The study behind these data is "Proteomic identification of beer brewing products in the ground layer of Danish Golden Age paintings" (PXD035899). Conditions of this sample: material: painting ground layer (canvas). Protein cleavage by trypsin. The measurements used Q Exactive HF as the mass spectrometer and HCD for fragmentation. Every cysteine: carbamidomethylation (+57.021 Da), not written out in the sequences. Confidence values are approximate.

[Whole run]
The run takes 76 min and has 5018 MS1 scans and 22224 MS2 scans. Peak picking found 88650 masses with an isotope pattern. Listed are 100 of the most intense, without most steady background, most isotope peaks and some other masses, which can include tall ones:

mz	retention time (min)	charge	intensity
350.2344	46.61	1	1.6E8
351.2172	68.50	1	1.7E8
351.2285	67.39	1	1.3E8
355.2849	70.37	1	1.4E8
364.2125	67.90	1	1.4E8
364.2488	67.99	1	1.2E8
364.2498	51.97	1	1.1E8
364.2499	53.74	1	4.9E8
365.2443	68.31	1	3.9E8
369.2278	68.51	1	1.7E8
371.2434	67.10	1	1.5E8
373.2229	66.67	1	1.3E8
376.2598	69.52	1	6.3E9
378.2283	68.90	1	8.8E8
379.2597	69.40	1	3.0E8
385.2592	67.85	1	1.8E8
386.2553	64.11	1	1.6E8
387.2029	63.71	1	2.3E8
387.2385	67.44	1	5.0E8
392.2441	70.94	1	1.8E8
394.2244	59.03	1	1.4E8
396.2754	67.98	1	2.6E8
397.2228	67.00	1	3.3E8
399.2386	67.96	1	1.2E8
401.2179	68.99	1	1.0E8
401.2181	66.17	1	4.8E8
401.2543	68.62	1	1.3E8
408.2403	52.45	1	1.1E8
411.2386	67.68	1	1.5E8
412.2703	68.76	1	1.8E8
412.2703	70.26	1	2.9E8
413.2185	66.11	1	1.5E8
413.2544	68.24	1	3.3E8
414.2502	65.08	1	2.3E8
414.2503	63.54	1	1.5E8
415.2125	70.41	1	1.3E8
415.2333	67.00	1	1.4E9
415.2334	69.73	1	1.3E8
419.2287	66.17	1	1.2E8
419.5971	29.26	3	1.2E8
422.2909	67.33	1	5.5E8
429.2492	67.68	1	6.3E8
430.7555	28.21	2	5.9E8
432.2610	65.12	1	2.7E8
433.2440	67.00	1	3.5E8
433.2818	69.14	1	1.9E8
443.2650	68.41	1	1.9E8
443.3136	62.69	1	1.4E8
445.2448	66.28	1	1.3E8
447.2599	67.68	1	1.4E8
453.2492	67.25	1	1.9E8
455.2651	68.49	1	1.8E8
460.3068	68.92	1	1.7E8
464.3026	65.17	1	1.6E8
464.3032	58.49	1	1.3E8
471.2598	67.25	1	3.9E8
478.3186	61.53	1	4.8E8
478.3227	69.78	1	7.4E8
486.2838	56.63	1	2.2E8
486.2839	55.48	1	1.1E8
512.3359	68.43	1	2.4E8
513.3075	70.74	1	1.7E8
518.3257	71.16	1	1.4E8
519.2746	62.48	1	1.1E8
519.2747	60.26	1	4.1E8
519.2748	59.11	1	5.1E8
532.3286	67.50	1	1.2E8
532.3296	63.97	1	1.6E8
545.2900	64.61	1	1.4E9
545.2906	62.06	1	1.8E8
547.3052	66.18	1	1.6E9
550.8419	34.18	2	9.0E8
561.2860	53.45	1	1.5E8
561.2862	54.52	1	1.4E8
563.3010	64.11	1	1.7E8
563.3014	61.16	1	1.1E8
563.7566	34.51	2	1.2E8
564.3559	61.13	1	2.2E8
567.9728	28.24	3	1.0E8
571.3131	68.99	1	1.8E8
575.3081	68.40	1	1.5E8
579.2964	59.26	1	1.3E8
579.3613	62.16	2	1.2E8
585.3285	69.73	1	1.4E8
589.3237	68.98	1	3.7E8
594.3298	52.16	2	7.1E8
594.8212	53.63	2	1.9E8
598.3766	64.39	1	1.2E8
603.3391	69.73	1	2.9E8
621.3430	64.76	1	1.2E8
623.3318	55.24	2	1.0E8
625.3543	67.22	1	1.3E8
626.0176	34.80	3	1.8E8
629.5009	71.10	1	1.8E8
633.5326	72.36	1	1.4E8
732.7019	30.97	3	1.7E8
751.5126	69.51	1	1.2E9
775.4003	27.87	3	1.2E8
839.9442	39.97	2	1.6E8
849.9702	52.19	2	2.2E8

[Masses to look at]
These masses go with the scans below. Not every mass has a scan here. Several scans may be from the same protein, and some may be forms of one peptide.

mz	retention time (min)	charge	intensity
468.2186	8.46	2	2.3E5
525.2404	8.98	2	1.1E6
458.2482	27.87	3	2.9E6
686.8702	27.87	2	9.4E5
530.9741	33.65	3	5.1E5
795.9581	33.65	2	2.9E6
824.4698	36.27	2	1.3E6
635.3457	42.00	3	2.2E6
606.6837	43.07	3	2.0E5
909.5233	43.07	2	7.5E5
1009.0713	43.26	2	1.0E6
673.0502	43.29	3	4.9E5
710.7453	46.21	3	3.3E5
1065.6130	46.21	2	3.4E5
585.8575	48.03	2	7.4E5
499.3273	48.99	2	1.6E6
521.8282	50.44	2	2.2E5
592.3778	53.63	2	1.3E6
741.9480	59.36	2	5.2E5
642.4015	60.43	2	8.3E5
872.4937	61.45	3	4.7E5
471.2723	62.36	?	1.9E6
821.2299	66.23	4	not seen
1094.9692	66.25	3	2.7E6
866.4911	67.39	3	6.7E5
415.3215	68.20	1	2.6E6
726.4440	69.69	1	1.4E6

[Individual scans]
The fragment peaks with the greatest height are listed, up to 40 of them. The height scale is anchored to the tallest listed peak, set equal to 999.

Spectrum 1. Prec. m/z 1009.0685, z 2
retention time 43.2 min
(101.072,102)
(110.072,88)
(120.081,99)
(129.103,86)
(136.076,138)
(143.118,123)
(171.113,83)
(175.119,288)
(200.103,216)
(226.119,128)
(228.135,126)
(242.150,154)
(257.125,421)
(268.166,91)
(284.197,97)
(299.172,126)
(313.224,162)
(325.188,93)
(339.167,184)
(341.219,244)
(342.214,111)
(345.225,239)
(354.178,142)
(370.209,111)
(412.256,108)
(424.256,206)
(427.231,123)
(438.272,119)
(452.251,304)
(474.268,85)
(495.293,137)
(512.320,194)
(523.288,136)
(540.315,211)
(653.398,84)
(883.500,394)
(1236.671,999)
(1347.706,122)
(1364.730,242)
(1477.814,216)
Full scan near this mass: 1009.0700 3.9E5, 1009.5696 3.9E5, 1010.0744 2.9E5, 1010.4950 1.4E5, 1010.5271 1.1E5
Possible peptides: {"AQGLGIIQPQQPAQLEGIR": "99%"}
Source protein: Gamma-gliadin (A0A290XYW2, Triticum aestivum)
Peak assignments:
| m/z | ion |
|---|---|
| 101.07 | imm. Q |
| 143.12 | internal GL-CO |
| 171.11 | internal GL |
| 175.12 | y_1 |
| 200.10 | b_2 |
| 226.12 | internal QP |
| 228.14 | internal GLG |
| 242.15 | internal IQ |
| 257.13 | b_3 |
| 284.20 | internal LGI |
| 299.17 | internal QGL |
| 341.22 | internal GLGI |
| 342.21 | a_4 |
| 345.23 | y_3 |
| 354.18 | internal QPQ |
| 370.21 | b_4 |
| 412.26 | internal GIIQ |
| 427.23 | b_5 |
| 474.27 | y_4 |
| 512.32 | a_6 |
| 523.29 | b_6-NH3 |
| 540.32 | b_6 |
| 653.40 | b_7 |
| 883.50 | y_8 |
| 1236.67 | y_11 |
| 1347.71 | y_12-NH3 |
| 1364.73 | y_12 |
| 1477.81 | y_13 |

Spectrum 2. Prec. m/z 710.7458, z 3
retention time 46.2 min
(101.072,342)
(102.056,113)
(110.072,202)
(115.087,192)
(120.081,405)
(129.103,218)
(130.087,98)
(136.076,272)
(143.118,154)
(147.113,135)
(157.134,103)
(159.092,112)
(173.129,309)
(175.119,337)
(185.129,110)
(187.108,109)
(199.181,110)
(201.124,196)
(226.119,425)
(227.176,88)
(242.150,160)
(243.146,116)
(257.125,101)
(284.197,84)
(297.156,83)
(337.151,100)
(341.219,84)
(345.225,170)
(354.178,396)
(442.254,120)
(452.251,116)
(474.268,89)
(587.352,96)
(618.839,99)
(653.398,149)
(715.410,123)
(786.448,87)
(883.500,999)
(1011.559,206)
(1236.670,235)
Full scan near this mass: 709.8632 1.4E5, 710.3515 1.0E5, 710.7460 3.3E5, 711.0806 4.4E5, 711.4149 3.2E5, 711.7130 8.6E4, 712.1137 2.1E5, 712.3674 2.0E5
Compared with scan 1, the neutral mass is about 113.09 Da heavier. The peaks in common include scan 1's y_1, y_3, y_4, y_8 and y_11. Moved by the same mass: scan 1's b_6 to 653.40 (b_7 here).
Possible peptides: {"LAQGLGIIQPQQPAQLEGIR": "99%"}
Source protein: Gamma-gliadin (A0A290XYW2, Triticum aestivum)
Peak assignments:
| m/z | ion |
|---|---|
| 101.07 | imm. Q |
| 102.06 | imm. E |
| 157.13 | a_2 |
| 175.12 | y_1 |
| 185.13 | b_2 |
| 257.13 | internal AQG |
| 284.20 | internal LGI |
| 297.16 | internal QPA |
| 341.22 | internal GLGI |
| 345.23 | y_3 |
| 354.18 | internal QPQ |
| 442.25 | y_8++ |
| 474.27 | y_4 |
| 587.35 | y_5 |
| 618.84 | y_11++ |
| 653.40 | b_7 |
| 715.41 | y_6 |
| 786.45 | y_7 |
| 883.50 | y_8 |
| 1011.56 | y_9 |
| 1236.67 | y_11 |

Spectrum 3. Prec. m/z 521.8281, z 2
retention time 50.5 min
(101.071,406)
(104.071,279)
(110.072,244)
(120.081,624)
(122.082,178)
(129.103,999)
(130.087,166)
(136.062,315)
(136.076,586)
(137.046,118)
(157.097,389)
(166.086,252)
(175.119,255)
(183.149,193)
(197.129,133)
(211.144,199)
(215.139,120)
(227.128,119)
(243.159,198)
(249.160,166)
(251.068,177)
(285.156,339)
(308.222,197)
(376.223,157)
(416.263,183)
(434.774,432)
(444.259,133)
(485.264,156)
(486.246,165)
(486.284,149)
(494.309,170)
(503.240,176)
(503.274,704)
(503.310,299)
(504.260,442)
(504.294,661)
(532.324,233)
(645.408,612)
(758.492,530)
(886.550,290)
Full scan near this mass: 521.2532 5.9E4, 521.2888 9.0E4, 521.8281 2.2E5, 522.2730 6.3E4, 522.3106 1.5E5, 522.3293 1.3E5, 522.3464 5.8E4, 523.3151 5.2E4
Possible peptides: {"GVQILRPLF": "99%"}
Source protein: Gamma-gliadin (A0A290XYW2, Triticum aestivum)
Peak assignments:
| m/z | ion |
|---|---|
| 101.07 | imm. Q |
| 120.08 | imm. F |
| 129.10 | a_2 |
| 157.10 | b_2 |
| 166.09 | y_1 |
| 285.16 | b_3 |
| 376.22 | y_3 |
| 532.32 | y_4 |
| 645.41 | y_5 |
| 758.49 | y_6 |
| 886.55 | y_7 |

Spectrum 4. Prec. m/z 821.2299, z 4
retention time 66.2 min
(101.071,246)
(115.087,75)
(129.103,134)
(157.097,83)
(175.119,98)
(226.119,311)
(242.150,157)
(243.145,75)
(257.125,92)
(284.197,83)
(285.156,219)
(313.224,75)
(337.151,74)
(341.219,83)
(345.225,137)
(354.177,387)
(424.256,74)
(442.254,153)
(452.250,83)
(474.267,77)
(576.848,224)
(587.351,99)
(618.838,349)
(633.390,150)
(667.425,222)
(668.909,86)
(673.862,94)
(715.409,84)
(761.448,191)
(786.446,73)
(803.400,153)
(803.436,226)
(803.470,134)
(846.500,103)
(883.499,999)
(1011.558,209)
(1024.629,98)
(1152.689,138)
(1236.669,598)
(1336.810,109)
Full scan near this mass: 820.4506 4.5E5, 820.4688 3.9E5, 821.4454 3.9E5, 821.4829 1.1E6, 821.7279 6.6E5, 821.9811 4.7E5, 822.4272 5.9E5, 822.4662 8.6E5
Against scan 2, the neutral mass is about 1151.67 Da heavier. Recurring here: scan 2's y_5, y_6, y_7, y_8, y_8++, y_9, y_11 and y_11++. Shifted by that mass: scan 2's b_2 to 1336.81 (b_12 here).
Possible peptides: {"GVQILRPLFQLAQGLGIIQPQQPAQLEGIR": "99%"}
Source protein: Gamma-gliadin (A0A290XYW2, Triticum aestivum)
Peak assignments:
| m/z | ion |
|---|---|
| 101.07 | imm. Q |
| 129.10 | a_2 |
| 157.10 | b_2 |
| 175.12 | y_1 |
| 226.12 | internal QP |
| 242.15 | internal QI |
| 257.13 | internal QQ |
| 284.20 | internal LGI |
| 285.16 | b_3 |
| 341.22 | internal VQI |
| 345.23 | y_3 |
| 354.18 | internal QPQ |
| 442.25 | y_8++ |
| 474.27 | y_4 |
| 576.85 | b_10++ |
| 587.35 | y_5 |
| 618.84 | y_11++ |
| 633.39 | b_11++ |
| 667.43 | b_6 |
| 668.91 | b_12++ |
| 673.86 | y_12-H2O++ |
| 715.41 | y_6 |
| 761.45 | b_14++ |
| 786.45 | y_7 |
| 846.50 | b_16++ |
| 883.50 | y_8 |
| 1011.56 | y_9 |
| 1024.63 | b_9 |
| 1152.69 | b_10 |
| 1236.67 | y_11 |
| 1336.81 | b_12 |

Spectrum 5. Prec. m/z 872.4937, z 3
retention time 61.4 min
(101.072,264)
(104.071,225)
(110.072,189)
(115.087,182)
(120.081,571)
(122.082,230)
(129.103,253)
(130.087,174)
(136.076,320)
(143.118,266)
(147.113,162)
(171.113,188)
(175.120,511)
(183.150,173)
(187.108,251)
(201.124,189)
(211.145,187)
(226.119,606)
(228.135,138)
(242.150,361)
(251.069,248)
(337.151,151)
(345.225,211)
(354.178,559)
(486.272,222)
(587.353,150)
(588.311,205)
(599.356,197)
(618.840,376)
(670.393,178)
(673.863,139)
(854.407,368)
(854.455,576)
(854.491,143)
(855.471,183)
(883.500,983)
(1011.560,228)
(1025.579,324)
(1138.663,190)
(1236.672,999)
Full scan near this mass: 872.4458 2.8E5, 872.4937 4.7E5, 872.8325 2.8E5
Relative to scan 2, this peptide measures about 485.24 Da heavier. Recurring here: that scan's y_1, y_3, y_5, y_8, y_9, y_11 and y_11++. Moved by the same mass: that scan's b_7 to 1138.66 (b_11 here).
Possible peptides: {"PLFQLAQGLGIIQPQQPAQLEGIR": "90%"}
Source protein: Gamma-gliadin (A0A290XYW2, Triticum aestivum)
Peak assignments:
| m/z | ion |
|---|---|
| 101.07 | imm. Q |
| 120.08 | imm. F |
| 143.12 | internal GL-CO |
| 171.11 | internal GL |
| 175.12 | y_1 |
| 183.15 | a_2 |
| 211.15 | b_2 |
| 226.12 | internal QP |
| 228.14 | internal GLG |
| 242.15 | internal QL |
| 345.23 | y_3 |
| 354.18 | internal QPQ |
| 486.27 | b_4 |
| 587.35 | y_5 |
| 599.36 | b_5 |
| 618.84 | y_11++ |
| 670.39 | b_6 |
| 673.86 | y_12-H2O++ |
| 855.47 | b_8 |
| 883.50 | y_8 |
| 1011.56 | y_9 |
| 1025.58 | b_10 |
| 1138.66 | b_11 |
| 1236.67 | y_11 |

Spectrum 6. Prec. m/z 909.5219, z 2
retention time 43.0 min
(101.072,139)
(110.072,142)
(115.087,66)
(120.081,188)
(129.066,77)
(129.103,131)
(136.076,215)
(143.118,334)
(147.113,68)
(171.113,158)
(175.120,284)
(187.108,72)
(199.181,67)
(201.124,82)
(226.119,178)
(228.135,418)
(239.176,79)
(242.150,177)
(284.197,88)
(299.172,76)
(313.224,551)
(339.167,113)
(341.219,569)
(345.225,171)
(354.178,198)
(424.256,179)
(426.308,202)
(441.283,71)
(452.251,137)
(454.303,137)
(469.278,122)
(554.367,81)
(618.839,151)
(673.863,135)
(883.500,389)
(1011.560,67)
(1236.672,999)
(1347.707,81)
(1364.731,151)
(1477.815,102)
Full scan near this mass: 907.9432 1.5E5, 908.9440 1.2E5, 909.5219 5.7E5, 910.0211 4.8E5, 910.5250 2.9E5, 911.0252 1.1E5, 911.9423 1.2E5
Compared with scan 1, the neutral mass is about 199.09 Da lighter. Shared peaks include that scan's y_1, y_3, y_8, y_11, y_12 and y_13. Shifted by that mass: scan 1's b_4 to 171.11 (b_2 here), b_5 to 228.14 (b_3 here), b_6 to 341.22 (b_4 here), b_7 to 454.30 (b_5 here).
Possible peptides: {"GLGIIQPQQPAQLEGIR": "99%"}
Source protein: Gamma-gliadin (A0A290XYW2, Triticum aestivum)
Peak assignments:
| m/z | ion |
|---|---|
| 101.07 | imm. Q |
| 143.12 | a_2 |
| 171.11 | b_2 |
| 175.12 | y_1 |
| 226.12 | internal QP |
| 228.14 | b_3 |
| 242.15 | internal IQ |
| 284.20 | internal LGI |
| 313.22 | a_4 |
| 341.22 | b_4 |
| 345.23 | y_3 |
| 354.18 | internal QPQ |
| 426.31 | a_5 |
| 454.30 | b_5 |
| 618.84 | y_11++ |
| 673.86 | y_12-H2O++ |
| 883.50 | y_8 |
| 1011.56 | y_9 |
| 1236.67 | y_11 |
| 1347.71 | y_12-NH3 |
| 1364.73 | y_12 |
| 1477.82 | y_13 |

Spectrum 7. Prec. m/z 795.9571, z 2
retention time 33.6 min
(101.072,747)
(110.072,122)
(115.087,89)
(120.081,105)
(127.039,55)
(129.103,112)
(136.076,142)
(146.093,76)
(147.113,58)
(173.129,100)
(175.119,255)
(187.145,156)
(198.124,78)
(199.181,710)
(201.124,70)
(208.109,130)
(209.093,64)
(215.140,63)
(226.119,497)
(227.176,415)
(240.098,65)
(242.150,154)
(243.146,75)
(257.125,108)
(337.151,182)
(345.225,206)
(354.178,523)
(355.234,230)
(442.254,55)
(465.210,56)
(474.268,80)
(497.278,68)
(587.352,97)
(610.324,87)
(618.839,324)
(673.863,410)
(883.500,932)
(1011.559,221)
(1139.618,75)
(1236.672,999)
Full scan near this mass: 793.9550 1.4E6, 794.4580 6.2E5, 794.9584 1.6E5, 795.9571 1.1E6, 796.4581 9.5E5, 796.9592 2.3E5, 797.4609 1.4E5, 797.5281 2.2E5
Against scan 6, the neutral mass is about 227.13 Da lighter. The peaks in common include that scan's y_1, y_3, y_8, y_9, y_11 and y_11++. Moved by the same mass: scan 6's b_5 to 227.18 (b_2 here).
Possible peptides: {"IIQPQQPAQLEGIR": "99%"}
Source protein: Gamma-gliadin (A0A290XYW2, Triticum aestivum)
Peak assignments:
| m/z | ion |
|---|---|
| 101.07 | imm. Q |
| 175.12 | y_1 |
| 198.12 | internal QP-CO |
| 199.18 | a_2 |
| 226.12 | internal QP |
| 227.18 | b_2 |
| 242.15 | internal IQ |
| 257.13 | internal QQ |
| 345.23 | y_3 |
| 354.18 | internal QPQ |
| 355.23 | b_3 |
| 442.25 | y_8++ |
| 474.27 | y_4 |
| 497.28 | y_9-H2O++ |
| 587.35 | y_5 |
| 610.32 | y_11-NH3++ |
| 618.84 | y_11++ |
| 673.86 | y_12-H2O++ |
| 883.50 | y_8 |
| 1011.56 | y_9 |
| 1139.62 | y_10 |
| 1236.67 | y_11 |

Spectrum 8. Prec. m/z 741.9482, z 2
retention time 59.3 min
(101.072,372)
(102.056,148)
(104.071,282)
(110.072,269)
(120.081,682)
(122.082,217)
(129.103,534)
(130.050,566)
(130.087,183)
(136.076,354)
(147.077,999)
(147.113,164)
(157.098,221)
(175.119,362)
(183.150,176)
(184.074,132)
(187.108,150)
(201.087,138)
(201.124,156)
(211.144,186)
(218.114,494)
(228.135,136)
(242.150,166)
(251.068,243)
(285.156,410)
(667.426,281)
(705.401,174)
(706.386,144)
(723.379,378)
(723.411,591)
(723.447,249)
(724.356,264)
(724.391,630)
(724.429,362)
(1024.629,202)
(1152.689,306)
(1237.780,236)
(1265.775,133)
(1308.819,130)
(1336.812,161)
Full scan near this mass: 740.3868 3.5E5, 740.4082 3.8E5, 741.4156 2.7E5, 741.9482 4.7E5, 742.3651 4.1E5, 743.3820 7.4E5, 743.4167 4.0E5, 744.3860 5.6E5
Relative to scan 4, the neutral mass is about 1799.01 Da lighter. The peaks in common include scan 4's b_2, b_3, b_6, b_9, b_10 and b_12.
Possible peptides: {"GVQILRPLFQLAQ": "99%"}
Source protein: Gamma-gliadin (A0A290XYW2, Triticum aestivum)
Peak assignments:
| m/z | ion |
|---|---|
| 101.07 | imm. Q |
| 120.08 | imm. F |
| 129.10 | a_2 |
| 130.05 | y_1-NH3 |
| 147.08 | y_1 |
| 157.10 | b_2 |
| 183.15 | internal PL-CO |
| 201.09 | y_2-NH3 |
| 211.14 | internal PL |
| 218.11 | y_2 |
| 228.14 | internal VQ |
| 242.15 | internal QI |
| 285.16 | b_3 |
| 667.43 | b_6 |
| 1024.63 | b_9 |
| 1152.69 | b_10 |
| 1237.78 | a_11 |
| 1265.78 | b_11 |
| 1308.82 | a_12 |
| 1336.81 | b_12 |

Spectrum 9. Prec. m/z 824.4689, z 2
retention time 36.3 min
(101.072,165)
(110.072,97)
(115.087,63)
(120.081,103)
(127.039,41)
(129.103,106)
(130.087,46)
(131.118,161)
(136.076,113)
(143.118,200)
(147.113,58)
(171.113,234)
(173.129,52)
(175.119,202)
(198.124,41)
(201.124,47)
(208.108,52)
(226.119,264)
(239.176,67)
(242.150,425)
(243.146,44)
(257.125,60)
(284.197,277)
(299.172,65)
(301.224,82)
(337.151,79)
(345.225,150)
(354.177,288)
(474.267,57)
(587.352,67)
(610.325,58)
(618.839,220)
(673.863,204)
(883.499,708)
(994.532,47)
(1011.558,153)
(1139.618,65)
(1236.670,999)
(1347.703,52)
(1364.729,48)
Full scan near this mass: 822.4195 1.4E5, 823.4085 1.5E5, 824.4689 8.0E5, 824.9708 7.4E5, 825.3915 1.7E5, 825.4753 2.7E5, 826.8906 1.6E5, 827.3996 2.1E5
Relative to scan 7, this peptide measures about 57.02 Da heavier. Shared peaks include that scan's y_3, y_4, y_5, y_8, y_9, y_10, y_11 and y_11++. Moved by the same mass: that scan's b_2 to 284.20 (b_3 here).
Possible peptides: {"GIIQPQQPAQLEGIR": "99%"}
Source protein: Gamma-gliadin (A0A290XYW2, Triticum aestivum)
Peak assignments:
| m/z | ion |
|---|---|
| 101.07 | imm. Q |
| 143.12 | a_2 |
| 171.11 | b_2 |
| 175.12 | y_1 |
| 198.12 | internal QP-CO |
| 226.12 | internal QP |
| 242.15 | internal IQ |
| 257.13 | internal QQ |
| 284.20 | b_3 |
| 345.23 | y_3 |
| 354.18 | internal QPQ |
| 474.27 | y_4 |
| 587.35 | y_5 |
| 610.33 | y_11-NH3++ |
| 618.84 | y_11++ |
| 673.86 | y_12-H2O++ |
| 883.50 | y_8 |
| 994.53 | y_9-NH3 |
| 1011.56 | y_9 |
| 1139.62 | y_10 |
| 1236.67 | y_11 |
| 1347.70 | y_12-NH3 |
| 1364.73 | y_12 |

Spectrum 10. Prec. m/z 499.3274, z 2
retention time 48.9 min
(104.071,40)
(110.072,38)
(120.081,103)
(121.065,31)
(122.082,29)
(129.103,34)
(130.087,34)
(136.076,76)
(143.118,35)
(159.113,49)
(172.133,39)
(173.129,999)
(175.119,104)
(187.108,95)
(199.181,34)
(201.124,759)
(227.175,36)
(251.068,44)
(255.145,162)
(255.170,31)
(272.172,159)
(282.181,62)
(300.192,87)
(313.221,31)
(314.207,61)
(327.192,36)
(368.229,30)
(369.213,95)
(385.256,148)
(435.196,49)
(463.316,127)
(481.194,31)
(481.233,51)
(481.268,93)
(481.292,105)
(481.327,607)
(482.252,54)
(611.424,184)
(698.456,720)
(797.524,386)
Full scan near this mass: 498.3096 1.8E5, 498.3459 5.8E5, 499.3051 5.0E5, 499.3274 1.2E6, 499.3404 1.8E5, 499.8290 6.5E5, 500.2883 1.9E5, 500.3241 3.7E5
Possible peptides: {"SLVSIILPR": "75%", "SLVSLILPR": "15%", "SIVSLILPR": "10%"}
Leucine and isoleucine cannot be told apart here.
Source protein: Gamma-gliadin (A0A290XYW2, Triticum aestivum)
Peak assignments (top candidate):
| m/z | ion |
|---|---|
| 159.11 | internal VS-CO |
| 173.13 | a_2 |
| 175.12 | y_1 |
| 187.11 | internal VS |
| 199.18 | internal II-CO |
| 201.12 | b_2 |
| 227.18 | internal II |
| 255.15 | y_2-NH3 |
| 272.17 | y_2 |
| 282.18 | b_3-H2O |
| 300.19 | b_3 |
| 314.21 | internal SII |
| 368.23 | y_3-NH3 |
| 369.21 | b_4-H2O |
| 385.26 | y_3 |
| 611.42 | y_5 |
| 698.46 | y_6 |
| 797.52 | y_7 |

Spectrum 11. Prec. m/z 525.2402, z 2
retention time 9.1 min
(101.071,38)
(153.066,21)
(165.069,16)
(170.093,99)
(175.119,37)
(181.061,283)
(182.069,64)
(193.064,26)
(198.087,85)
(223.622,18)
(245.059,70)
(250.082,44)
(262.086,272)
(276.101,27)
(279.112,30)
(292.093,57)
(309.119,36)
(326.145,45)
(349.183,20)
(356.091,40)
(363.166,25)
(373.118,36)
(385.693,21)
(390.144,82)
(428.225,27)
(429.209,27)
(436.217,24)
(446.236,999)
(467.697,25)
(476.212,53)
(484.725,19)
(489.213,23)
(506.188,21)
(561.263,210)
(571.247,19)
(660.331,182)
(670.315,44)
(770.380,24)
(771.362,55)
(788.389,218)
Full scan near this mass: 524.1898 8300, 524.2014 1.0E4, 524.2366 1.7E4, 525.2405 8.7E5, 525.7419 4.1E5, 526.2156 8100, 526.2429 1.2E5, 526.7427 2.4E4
Possible peptides: {"NM(ox)QVDPSSR": "99%"}
Source protein: Gamma-gliadin (A0A290XYW2, Triticum aestivum)
Peak assignments:
| m/z | ion |
|---|---|
| 101.07 | imm. Q |
| 175.12 | y_1 |
| 198.09 | b_2-CH4SO |
| 223.62 | y_4++ |
| 245.06 | b_2-NH3 |
| 262.09 | b_2 |
| 276.10 | internal M(ox)Q |
| 326.15 | b_3-CH4SO |
| 349.18 | y_3 |
| 373.12 | b_3-NH3 |
| 385.69 | y_7-H2O++ |
| 390.14 | b_3 |
| 428.23 | y_4-H2O |
| 429.21 | y_4-NH3 |
| 446.24 | y_4 |
| 489.21 | b_4 |
| 561.26 | y_5 |
| 660.33 | y_6 |
| 770.38 | y_7-H2O |
| 771.36 | y_7-NH3 |
| 788.39 | y_7 |

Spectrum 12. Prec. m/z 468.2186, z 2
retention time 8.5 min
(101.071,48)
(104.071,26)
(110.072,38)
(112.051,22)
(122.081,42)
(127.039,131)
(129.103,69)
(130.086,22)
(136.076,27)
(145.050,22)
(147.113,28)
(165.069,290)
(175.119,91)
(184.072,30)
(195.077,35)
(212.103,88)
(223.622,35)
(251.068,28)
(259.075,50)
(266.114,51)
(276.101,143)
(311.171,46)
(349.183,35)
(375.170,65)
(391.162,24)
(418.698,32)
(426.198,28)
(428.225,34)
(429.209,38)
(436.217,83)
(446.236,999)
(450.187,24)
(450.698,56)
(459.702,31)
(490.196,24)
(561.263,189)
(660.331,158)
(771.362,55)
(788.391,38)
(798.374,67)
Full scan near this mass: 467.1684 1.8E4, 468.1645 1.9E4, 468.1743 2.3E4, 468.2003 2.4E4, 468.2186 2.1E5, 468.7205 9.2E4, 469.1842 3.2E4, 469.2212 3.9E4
Compared with scan 11, this peptide measures about 114.04 Da lighter. Shared peaks include scan 11's y_1, y_3, y_4, y_4++, y_5, y_6 and y_7. Shifted by that mass: that scan's b_3 to 276.10 (b_2 here), b_4 to 375.17 (b_3 here).
Possible peptides: {"M(ox)QVDPSSR": "99%"}
Source protein: Gamma-gliadin (A0A290XYW2, Triticum aestivum)
Peak assignments:
| m/z | ion |
|---|---|
| 101.07 | imm. Q |
| 175.12 | y_1 |
| 212.10 | b_2-CH4SO |
| 223.62 | y_4++ |
| 259.08 | b_2-NH3 |
| 276.10 | b_2 |
| 311.17 | b_3-CH4SO |
| 349.18 | y_3 |
| 375.17 | b_3 |
| 426.20 | b_4-CH4SO |
| 428.23 | y_4-H2O |
| 429.21 | y_4-NH3 |
| 436.22 | p-CH4SO++ |
| 446.24 | y_4 |
| 459.70 | p-NH3++ |
| 490.20 | b_4 |
| 561.26 | y_5 |
| 660.33 | y_6 |
| 771.36 | y_7-NH3 |
| 788.39 | y_7 |

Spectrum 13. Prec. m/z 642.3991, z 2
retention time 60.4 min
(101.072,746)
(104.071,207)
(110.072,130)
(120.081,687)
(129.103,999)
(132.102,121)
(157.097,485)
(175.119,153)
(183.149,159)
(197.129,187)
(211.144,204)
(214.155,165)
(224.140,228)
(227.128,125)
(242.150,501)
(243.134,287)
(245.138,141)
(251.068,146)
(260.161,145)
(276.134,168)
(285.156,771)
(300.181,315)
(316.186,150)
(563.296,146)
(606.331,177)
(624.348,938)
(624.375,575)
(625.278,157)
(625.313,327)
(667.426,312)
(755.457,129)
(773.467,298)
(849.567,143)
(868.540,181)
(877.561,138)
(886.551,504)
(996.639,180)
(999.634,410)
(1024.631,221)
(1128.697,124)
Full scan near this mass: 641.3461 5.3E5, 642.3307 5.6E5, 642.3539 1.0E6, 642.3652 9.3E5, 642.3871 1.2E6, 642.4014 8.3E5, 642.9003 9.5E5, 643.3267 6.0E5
Against scan 8, this peptide measures about 199.10 Da lighter. Shared peaks include that scan's b_2, b_3, b_6 and b_9.
Possible peptides: {"GVQILRPLFQL": "99%"}
Source protein: Gamma-gliadin (A0A290XYW2, Triticum aestivum)
Peak assignments:
| m/z | ion |
|---|---|
| 101.07 | imm. Q |
| 120.08 | imm. F |
| 129.10 | a_2 |
| 132.10 | y_1 |
| 157.10 | b_2 |
| 183.15 | internal PL-CO |
| 211.14 | internal PL |
| 242.15 | y_2-H2O |
| 243.13 | y_2-NH3 |
| 260.16 | y_2 |
| 276.13 | internal FQ |
| 285.16 | b_3 |
| 667.43 | b_6 |
| 773.47 | y_6 |
| 849.57 | a_8 |
| 877.56 | b_8 |
| 886.55 | y_7 |
| 996.64 | a_9 |
| 999.63 | y_8 |
| 1024.63 | b_9 |

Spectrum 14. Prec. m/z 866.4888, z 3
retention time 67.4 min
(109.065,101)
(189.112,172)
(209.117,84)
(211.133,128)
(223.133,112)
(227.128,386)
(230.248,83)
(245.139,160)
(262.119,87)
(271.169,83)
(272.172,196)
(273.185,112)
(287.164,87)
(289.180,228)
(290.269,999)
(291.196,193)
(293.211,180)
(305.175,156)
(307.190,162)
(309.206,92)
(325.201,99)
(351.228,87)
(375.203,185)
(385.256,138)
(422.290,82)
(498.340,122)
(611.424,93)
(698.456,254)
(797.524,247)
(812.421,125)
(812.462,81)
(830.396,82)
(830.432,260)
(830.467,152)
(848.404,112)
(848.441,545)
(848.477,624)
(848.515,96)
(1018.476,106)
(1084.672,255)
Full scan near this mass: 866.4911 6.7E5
Possible peptides: {"NFLLQQCNPVSLVSSLVSIILPR": "90%"}
Source protein: Gamma-gliadin (A0A290XYW2, Triticum aestivum)
Peak assignments:
| m/z | ion |
|---|---|
| 262.12 | b_2 |
| 272.17 | y_2 |
| 375.20 | b_3 |
| 385.26 | y_3 |
| 498.34 | y_4 |
| 611.42 | y_5 |
| 698.46 | y_6 |
| 797.52 | y_7 |
| 1018.48 | b_8 |
| 1084.67 | y_10 |

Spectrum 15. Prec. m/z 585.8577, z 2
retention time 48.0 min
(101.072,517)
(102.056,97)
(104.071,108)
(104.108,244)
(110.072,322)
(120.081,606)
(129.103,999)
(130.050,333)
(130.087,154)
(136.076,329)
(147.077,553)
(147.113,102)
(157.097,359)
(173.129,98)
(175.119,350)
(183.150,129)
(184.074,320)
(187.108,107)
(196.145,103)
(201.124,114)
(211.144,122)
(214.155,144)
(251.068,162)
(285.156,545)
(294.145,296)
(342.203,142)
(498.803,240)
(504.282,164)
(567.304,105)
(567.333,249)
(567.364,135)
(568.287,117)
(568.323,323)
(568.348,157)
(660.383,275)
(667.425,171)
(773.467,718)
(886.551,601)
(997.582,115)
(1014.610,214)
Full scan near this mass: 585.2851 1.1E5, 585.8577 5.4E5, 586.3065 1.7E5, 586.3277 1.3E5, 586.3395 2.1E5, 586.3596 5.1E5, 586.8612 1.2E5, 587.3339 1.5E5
Against scan 13, this peptide measures about 113.08 Da lighter. The peaks in common include scan 13's b_2, b_3 and b_6. Moved by the same mass: that scan's y_2 to 147.08 (y_1 here), y_6 to 660.38 (y_5 here), y_7 to 773.47 (y_6 here), y_8 to 886.55 (y_7 here).
Possible peptides: {"GVQILRPLFQ": "99%"}
Source protein: Gamma-gliadin (A0A290XYW2, Triticum aestivum)
Peak assignments:
| m/z | ion |
|---|---|
| 101.07 | imm. Q |
| 120.08 | imm. F |
| 129.10 | a_2 |
| 130.05 | y_1-NH3 |
| 147.08 | y_1 |
| 157.10 | b_2 |
| 183.15 | internal PL-CO |
| 211.14 | internal PL |
| 285.16 | b_3 |
| 294.15 | y_2 |
| 504.28 | y_4 |
| 660.38 | y_5 |
| 667.43 | b_6 |
| 773.47 | y_6 |
| 886.55 | y_7 |
| 997.58 | y_8-NH3 |
| 1014.61 | y_8 |

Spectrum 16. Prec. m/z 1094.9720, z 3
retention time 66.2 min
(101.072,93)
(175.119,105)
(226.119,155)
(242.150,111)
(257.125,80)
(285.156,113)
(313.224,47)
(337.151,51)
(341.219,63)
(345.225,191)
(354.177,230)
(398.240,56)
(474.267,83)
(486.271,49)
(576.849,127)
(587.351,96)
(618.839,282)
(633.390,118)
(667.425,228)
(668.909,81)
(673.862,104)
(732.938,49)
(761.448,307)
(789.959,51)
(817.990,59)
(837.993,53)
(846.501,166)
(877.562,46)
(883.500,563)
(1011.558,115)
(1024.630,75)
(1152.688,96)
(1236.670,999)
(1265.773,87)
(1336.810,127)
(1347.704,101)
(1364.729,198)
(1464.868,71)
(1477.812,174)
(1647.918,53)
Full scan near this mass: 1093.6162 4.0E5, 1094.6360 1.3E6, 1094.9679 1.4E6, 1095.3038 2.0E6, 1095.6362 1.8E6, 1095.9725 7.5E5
Possible peptides: {"GVQILRPLFQLAQGLGIIQPQQPAQLEGIR selected as M+1": "99%"}
Source protein: Gamma-gliadin (A0A290XYW2, Triticum aestivum)
Peak assignments:
| m/z | ion |
|---|---|
| 101.07 | imm. Q |
| 175.12 | y_1 |
| 226.12 | internal QP |
| 242.15 | internal QI |
| 257.13 | internal QQ |
| 285.16 | b_3 |
| 341.22 | internal VQI |
| 345.23 | y_3 |
| 354.18 | internal QPQ |
| 398.24 | b_4 |
| 474.27 | y_4 |
| 486.27 | internal PLFQ |
| 576.85 | b_10++ |
| 587.35 | y_5 |
| 618.84 | y_11++ |
| 633.39 | b_11++ |
| 667.43 | b_6 |
| 668.91 | b_12++ |
| 673.86 | y_12-H2O++ |
| 732.94 | b_13++ |
| 761.45 | b_14++ |
| 817.99 | b_15++ |
| 837.99 | b_16-NH3++ |
| 846.50 | b_16++ |
| 877.56 | b_8 |
| 883.50 | y_8 |
| 1011.56 | y_9 |
| 1024.63 | b_9 |
| 1152.69 | b_10 |
| 1236.67 | y_11 |
| 1265.77 | b_11 |
| 1336.81 | b_12 |
| 1347.70 | y_12-NH3 |
| 1364.73 | y_12 |
| 1464.87 | b_13 |
| 1477.81 | y_13 |
| 1647.92 | y_15 |

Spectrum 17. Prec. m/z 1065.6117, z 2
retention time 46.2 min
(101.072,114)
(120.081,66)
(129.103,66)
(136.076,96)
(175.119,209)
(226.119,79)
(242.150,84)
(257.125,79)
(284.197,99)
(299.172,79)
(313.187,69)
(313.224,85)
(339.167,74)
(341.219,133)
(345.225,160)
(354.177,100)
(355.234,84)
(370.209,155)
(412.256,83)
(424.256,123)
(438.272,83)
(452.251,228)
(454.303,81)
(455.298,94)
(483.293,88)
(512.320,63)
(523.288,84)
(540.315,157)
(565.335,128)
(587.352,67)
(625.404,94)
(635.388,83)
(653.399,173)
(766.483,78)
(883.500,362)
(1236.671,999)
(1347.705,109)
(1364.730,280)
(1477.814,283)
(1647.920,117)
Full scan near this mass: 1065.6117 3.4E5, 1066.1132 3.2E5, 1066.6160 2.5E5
Same neutral mass as scan 2, in a different charge state and at about the same time. Recurring here: scan 2's b_7, y_1, y_3, y_5, y_8 and y_11.
Possible peptides: {"LAQGLGIIQPQQPAQLEGIR": "99%"}
Source protein: Gamma-gliadin (A0A290XYW2, Triticum aestivum)
Peak assignments:
| m/z | ion |
|---|---|
| 101.07 | imm. Q |
| 175.12 | y_1 |
| 226.12 | internal QP |
| 242.15 | internal IQ |
| 257.13 | internal QQ |
| 284.20 | internal LGI |
| 299.17 | internal QGL |
| 313.19 | b_3 |
| 341.22 | internal GLGI |
| 345.23 | y_3 |
| 354.18 | internal QPQ |
| 355.23 | internal IIQ |
| 370.21 | b_4 |
| 412.26 | internal GIIQ |
| 455.30 | a_5 |
| 483.29 | b_5 |
| 512.32 | a_6 |
| 523.29 | b_6-NH3 |
| 540.32 | b_6 |
| 587.35 | y_5 |
| 625.40 | a_7 |
| 635.39 | b_7-H2O |
| 653.40 | b_7 |
| 766.48 | b_8 |
| 883.50 | y_8 |
| 1236.67 | y_11 |
| 1347.71 | y_12-NH3 |
| 1364.73 | y_12 |
| 1477.81 | y_13 |
| 1647.92 | y_15 |

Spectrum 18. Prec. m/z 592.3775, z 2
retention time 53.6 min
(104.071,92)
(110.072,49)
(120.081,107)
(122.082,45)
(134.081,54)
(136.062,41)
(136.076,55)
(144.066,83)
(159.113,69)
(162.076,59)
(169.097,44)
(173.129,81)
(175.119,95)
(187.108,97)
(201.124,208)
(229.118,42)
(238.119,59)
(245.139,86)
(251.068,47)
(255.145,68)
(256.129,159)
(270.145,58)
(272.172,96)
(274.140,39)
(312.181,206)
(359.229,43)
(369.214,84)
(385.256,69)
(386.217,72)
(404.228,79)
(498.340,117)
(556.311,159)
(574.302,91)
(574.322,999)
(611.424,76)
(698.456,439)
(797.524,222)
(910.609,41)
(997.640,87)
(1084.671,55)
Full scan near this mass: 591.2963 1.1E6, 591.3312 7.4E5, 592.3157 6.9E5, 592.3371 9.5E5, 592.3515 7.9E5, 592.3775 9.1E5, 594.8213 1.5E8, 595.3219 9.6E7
Relative to scan 14, the neutral mass is about 1413.70 Da lighter. Recurring here: scan 14's y_2, y_3, y_4, y_5, y_6, y_7 and y_10.
Possible peptides: {"VSSLVSIILPR": "75%", "VSSLVSLILPR": "15%", "VSSIVSLILPR": "10%"}
Leucine and isoleucine cannot be told apart here.
Source protein: Gamma-gliadin (A0A290XYW2, Triticum aestivum)
Peak assignments (top candidate):
| m/z | ion |
|---|---|
| 159.11 | a_2 |
| 169.10 | b_2-H2O |
| 175.12 | y_1 |
| 187.11 | b_2 |
| 255.15 | y_2-NH3 |
| 256.13 | b_3-H2O |
| 272.17 | y_2 |
| 274.14 | b_3 |
| 369.21 | b_4-H2O |
| 385.26 | y_3 |
| 498.34 | y_4 |
| 611.42 | y_5 |
| 698.46 | y_6 |
| 797.52 | y_7 |
| 910.61 | y_8 |
| 997.64 | y_9 |
| 1084.67 | y_10 |

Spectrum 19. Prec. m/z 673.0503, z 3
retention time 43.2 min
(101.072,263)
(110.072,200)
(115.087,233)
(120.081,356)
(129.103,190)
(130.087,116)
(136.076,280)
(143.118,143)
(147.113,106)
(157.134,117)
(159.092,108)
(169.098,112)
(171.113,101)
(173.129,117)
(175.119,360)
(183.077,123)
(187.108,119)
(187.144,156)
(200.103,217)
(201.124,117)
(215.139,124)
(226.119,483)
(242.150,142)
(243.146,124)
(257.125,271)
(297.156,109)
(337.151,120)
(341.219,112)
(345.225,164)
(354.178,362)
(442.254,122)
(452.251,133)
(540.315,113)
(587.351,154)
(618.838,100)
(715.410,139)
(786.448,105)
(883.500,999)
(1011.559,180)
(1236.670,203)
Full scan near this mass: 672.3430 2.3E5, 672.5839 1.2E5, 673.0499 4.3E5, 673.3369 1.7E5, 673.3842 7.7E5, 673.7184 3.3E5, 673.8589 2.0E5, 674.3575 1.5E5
The same neutral mass as scan 1, at another charge and at about the same time. Shared peaks include scan 1's b_2, b_3, b_6, y_1, y_3, y_8 and y_11.
Possible peptides: {"AQGLGIIQPQQPAQLEGIR": "99%"}
Source protein: Gamma-gliadin (A0A290XYW2, Triticum aestivum)
Peak assignments:
| m/z | ion |
|---|---|
| 101.07 | imm. Q |
| 143.12 | internal GL-CO |
| 169.10 | internal PA |
| 171.11 | internal GL |
| 175.12 | y_1 |
| 183.08 | b_2-NH3 |
| 200.10 | b_2 |
| 226.12 | internal QP |
| 242.15 | internal IQ |
| 257.13 | b_3 |
| 297.16 | internal QPA |
| 341.22 | internal GLGI |
| 345.23 | y_3 |
| 354.18 | internal QPQ |
| 442.25 | y_8++ |
| 540.32 | b_6 |
| 587.35 | y_5 |
| 618.84 | y_11++ |
| 715.41 | y_6 |
| 786.45 | y_7 |
| 883.50 | y_8 |
| 1011.56 | y_9 |
| 1236.67 | y_11 |

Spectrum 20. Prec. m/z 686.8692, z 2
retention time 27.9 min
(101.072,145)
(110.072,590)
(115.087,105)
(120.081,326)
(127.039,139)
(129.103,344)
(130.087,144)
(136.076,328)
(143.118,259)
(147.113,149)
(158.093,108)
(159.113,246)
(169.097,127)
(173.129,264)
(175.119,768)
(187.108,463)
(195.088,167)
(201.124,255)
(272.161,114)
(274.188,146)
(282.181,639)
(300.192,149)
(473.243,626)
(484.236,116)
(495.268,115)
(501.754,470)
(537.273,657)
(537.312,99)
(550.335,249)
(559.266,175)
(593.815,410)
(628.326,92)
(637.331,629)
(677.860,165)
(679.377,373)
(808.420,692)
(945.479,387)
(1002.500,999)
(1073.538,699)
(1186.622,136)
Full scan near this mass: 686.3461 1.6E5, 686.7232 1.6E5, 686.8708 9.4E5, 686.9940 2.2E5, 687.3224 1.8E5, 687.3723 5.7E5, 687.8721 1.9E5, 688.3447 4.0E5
Possible peptides: {"VSLAGHEEYIVR": "99%"}
Source protein: Ketol-acid reductoisomerase, chloroplastic (A0A3B6A1F1, Triticum aestivum)
Peak assignments:
| m/z | ion |
|---|---|
| 110.07 | imm. H |
| 136.08 | imm. Y |
| 158.09 | y_1-NH3 |
| 159.11 | a_2 |
| 169.10 | b_2-H2O |
| 173.13 | internal SL-CO |
| 175.12 | y_1 |
| 187.11 | b_2 |
| 195.09 | internal GH |
| 201.12 | internal SL |
| 272.16 | internal SLA |
| 274.19 | y_2 |
| 282.18 | b_3-H2O |
| 300.19 | b_3 |
| 473.24 | y_7++ |
| 501.75 | y_8++ |
| 537.27 | y_9++ |
| 550.34 | y_4 |
| 593.82 | y_10++ |
| 628.33 | y_11-H2O++ |
| 637.33 | y_11++ |
| 677.86 | p-H2O++ |
| 679.38 | y_5 |
| 808.42 | y_6 |
| 945.48 | y_7 |
| 1002.50 | y_8 |
| 1073.54 | y_9 |
| 1186.62 | y_10 |

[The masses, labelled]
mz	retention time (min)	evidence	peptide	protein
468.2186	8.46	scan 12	M(ox)QVDPSSR	Gamma-gliadin (A0A290XYW2)
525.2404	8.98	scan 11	NM(ox)QVDPSSR	Gamma-gliadin (A0A290XYW2)
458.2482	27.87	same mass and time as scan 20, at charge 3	VSLAGHEEYIVR	Ketol-acid reductoisomerase, chloroplastic (A0A3B6A1F1)
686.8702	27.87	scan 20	VSLAGHEEYIVR	Ketol-acid reductoisomerase, chloroplastic (A0A3B6A1F1)
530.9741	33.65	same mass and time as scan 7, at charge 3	IIQPQQPAQLEGIR	Gamma-gliadin (A0A290XYW2)
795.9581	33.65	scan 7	IIQPQQPAQLEGIR	Gamma-gliadin (A0A290XYW2)
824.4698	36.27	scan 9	GIIQPQQPAQLEGIR	Gamma-gliadin (A0A290XYW2)
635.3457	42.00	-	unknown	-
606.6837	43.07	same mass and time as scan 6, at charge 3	GLGIIQPQQPAQLEGIR	Gamma-gliadin (A0A290XYW2)
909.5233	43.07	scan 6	GLGIIQPQQPAQLEGIR	Gamma-gliadin (A0A290XYW2)
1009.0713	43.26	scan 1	AQGLGIIQPQQPAQLEGIR	Gamma-gliadin (A0A290XYW2)
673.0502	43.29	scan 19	AQGLGIIQPQQPAQLEGIR	Gamma-gliadin (A0A290XYW2)
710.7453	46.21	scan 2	LAQGLGIIQPQQPAQLEGIR	Gamma-gliadin (A0A290XYW2)
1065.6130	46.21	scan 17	LAQGLGIIQPQQPAQLEGIR	Gamma-gliadin (A0A290XYW2)
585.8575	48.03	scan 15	GVQILRPLFQ	Gamma-gliadin (A0A290XYW2)
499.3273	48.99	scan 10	SLVSIILPR (I or L uncertain)	Gamma-gliadin (A0A290XYW2)
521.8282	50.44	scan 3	GVQILRPLF	Gamma-gliadin (A0A290XYW2)
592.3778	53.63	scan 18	VSSLVSIILPR (I or L uncertain)	Gamma-gliadin (A0A290XYW2)
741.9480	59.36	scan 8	GVQILRPLFQLAQ	Gamma-gliadin (A0A290XYW2)
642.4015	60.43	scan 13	GVQILRPLFQL	Gamma-gliadin (A0A290XYW2)
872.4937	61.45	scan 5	PLFQLAQGLGIIQPQQPAQLEGIR	Gamma-gliadin (A0A290XYW2)
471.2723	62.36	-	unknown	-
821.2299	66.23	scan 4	GVQILRPLFQLAQGLGIIQPQQPAQLEGIR	Gamma-gliadin (A0A290XYW2)
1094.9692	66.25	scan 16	GVQILRPLFQLAQGLGIIQPQQPAQLEGIR selected as M+1	Gamma-gliadin (A0A290XYW2)
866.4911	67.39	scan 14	NFLLQQCNPVSLVSSLVSIILPR	Gamma-gliadin (A0A290XYW2)
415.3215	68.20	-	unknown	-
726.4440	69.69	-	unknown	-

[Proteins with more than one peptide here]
- Scans 1, 2, 3, 4, 5, 6, 7, 8, 9, 10, 11, 12, 13, 14, 15, 16, 17, 18 and 19: 16 peptides of Gamma-gliadin (A0A290XYW2, Triticum aestivum). These scans cover residues 20-28, 168-190 and 232-261 of its 276 residues.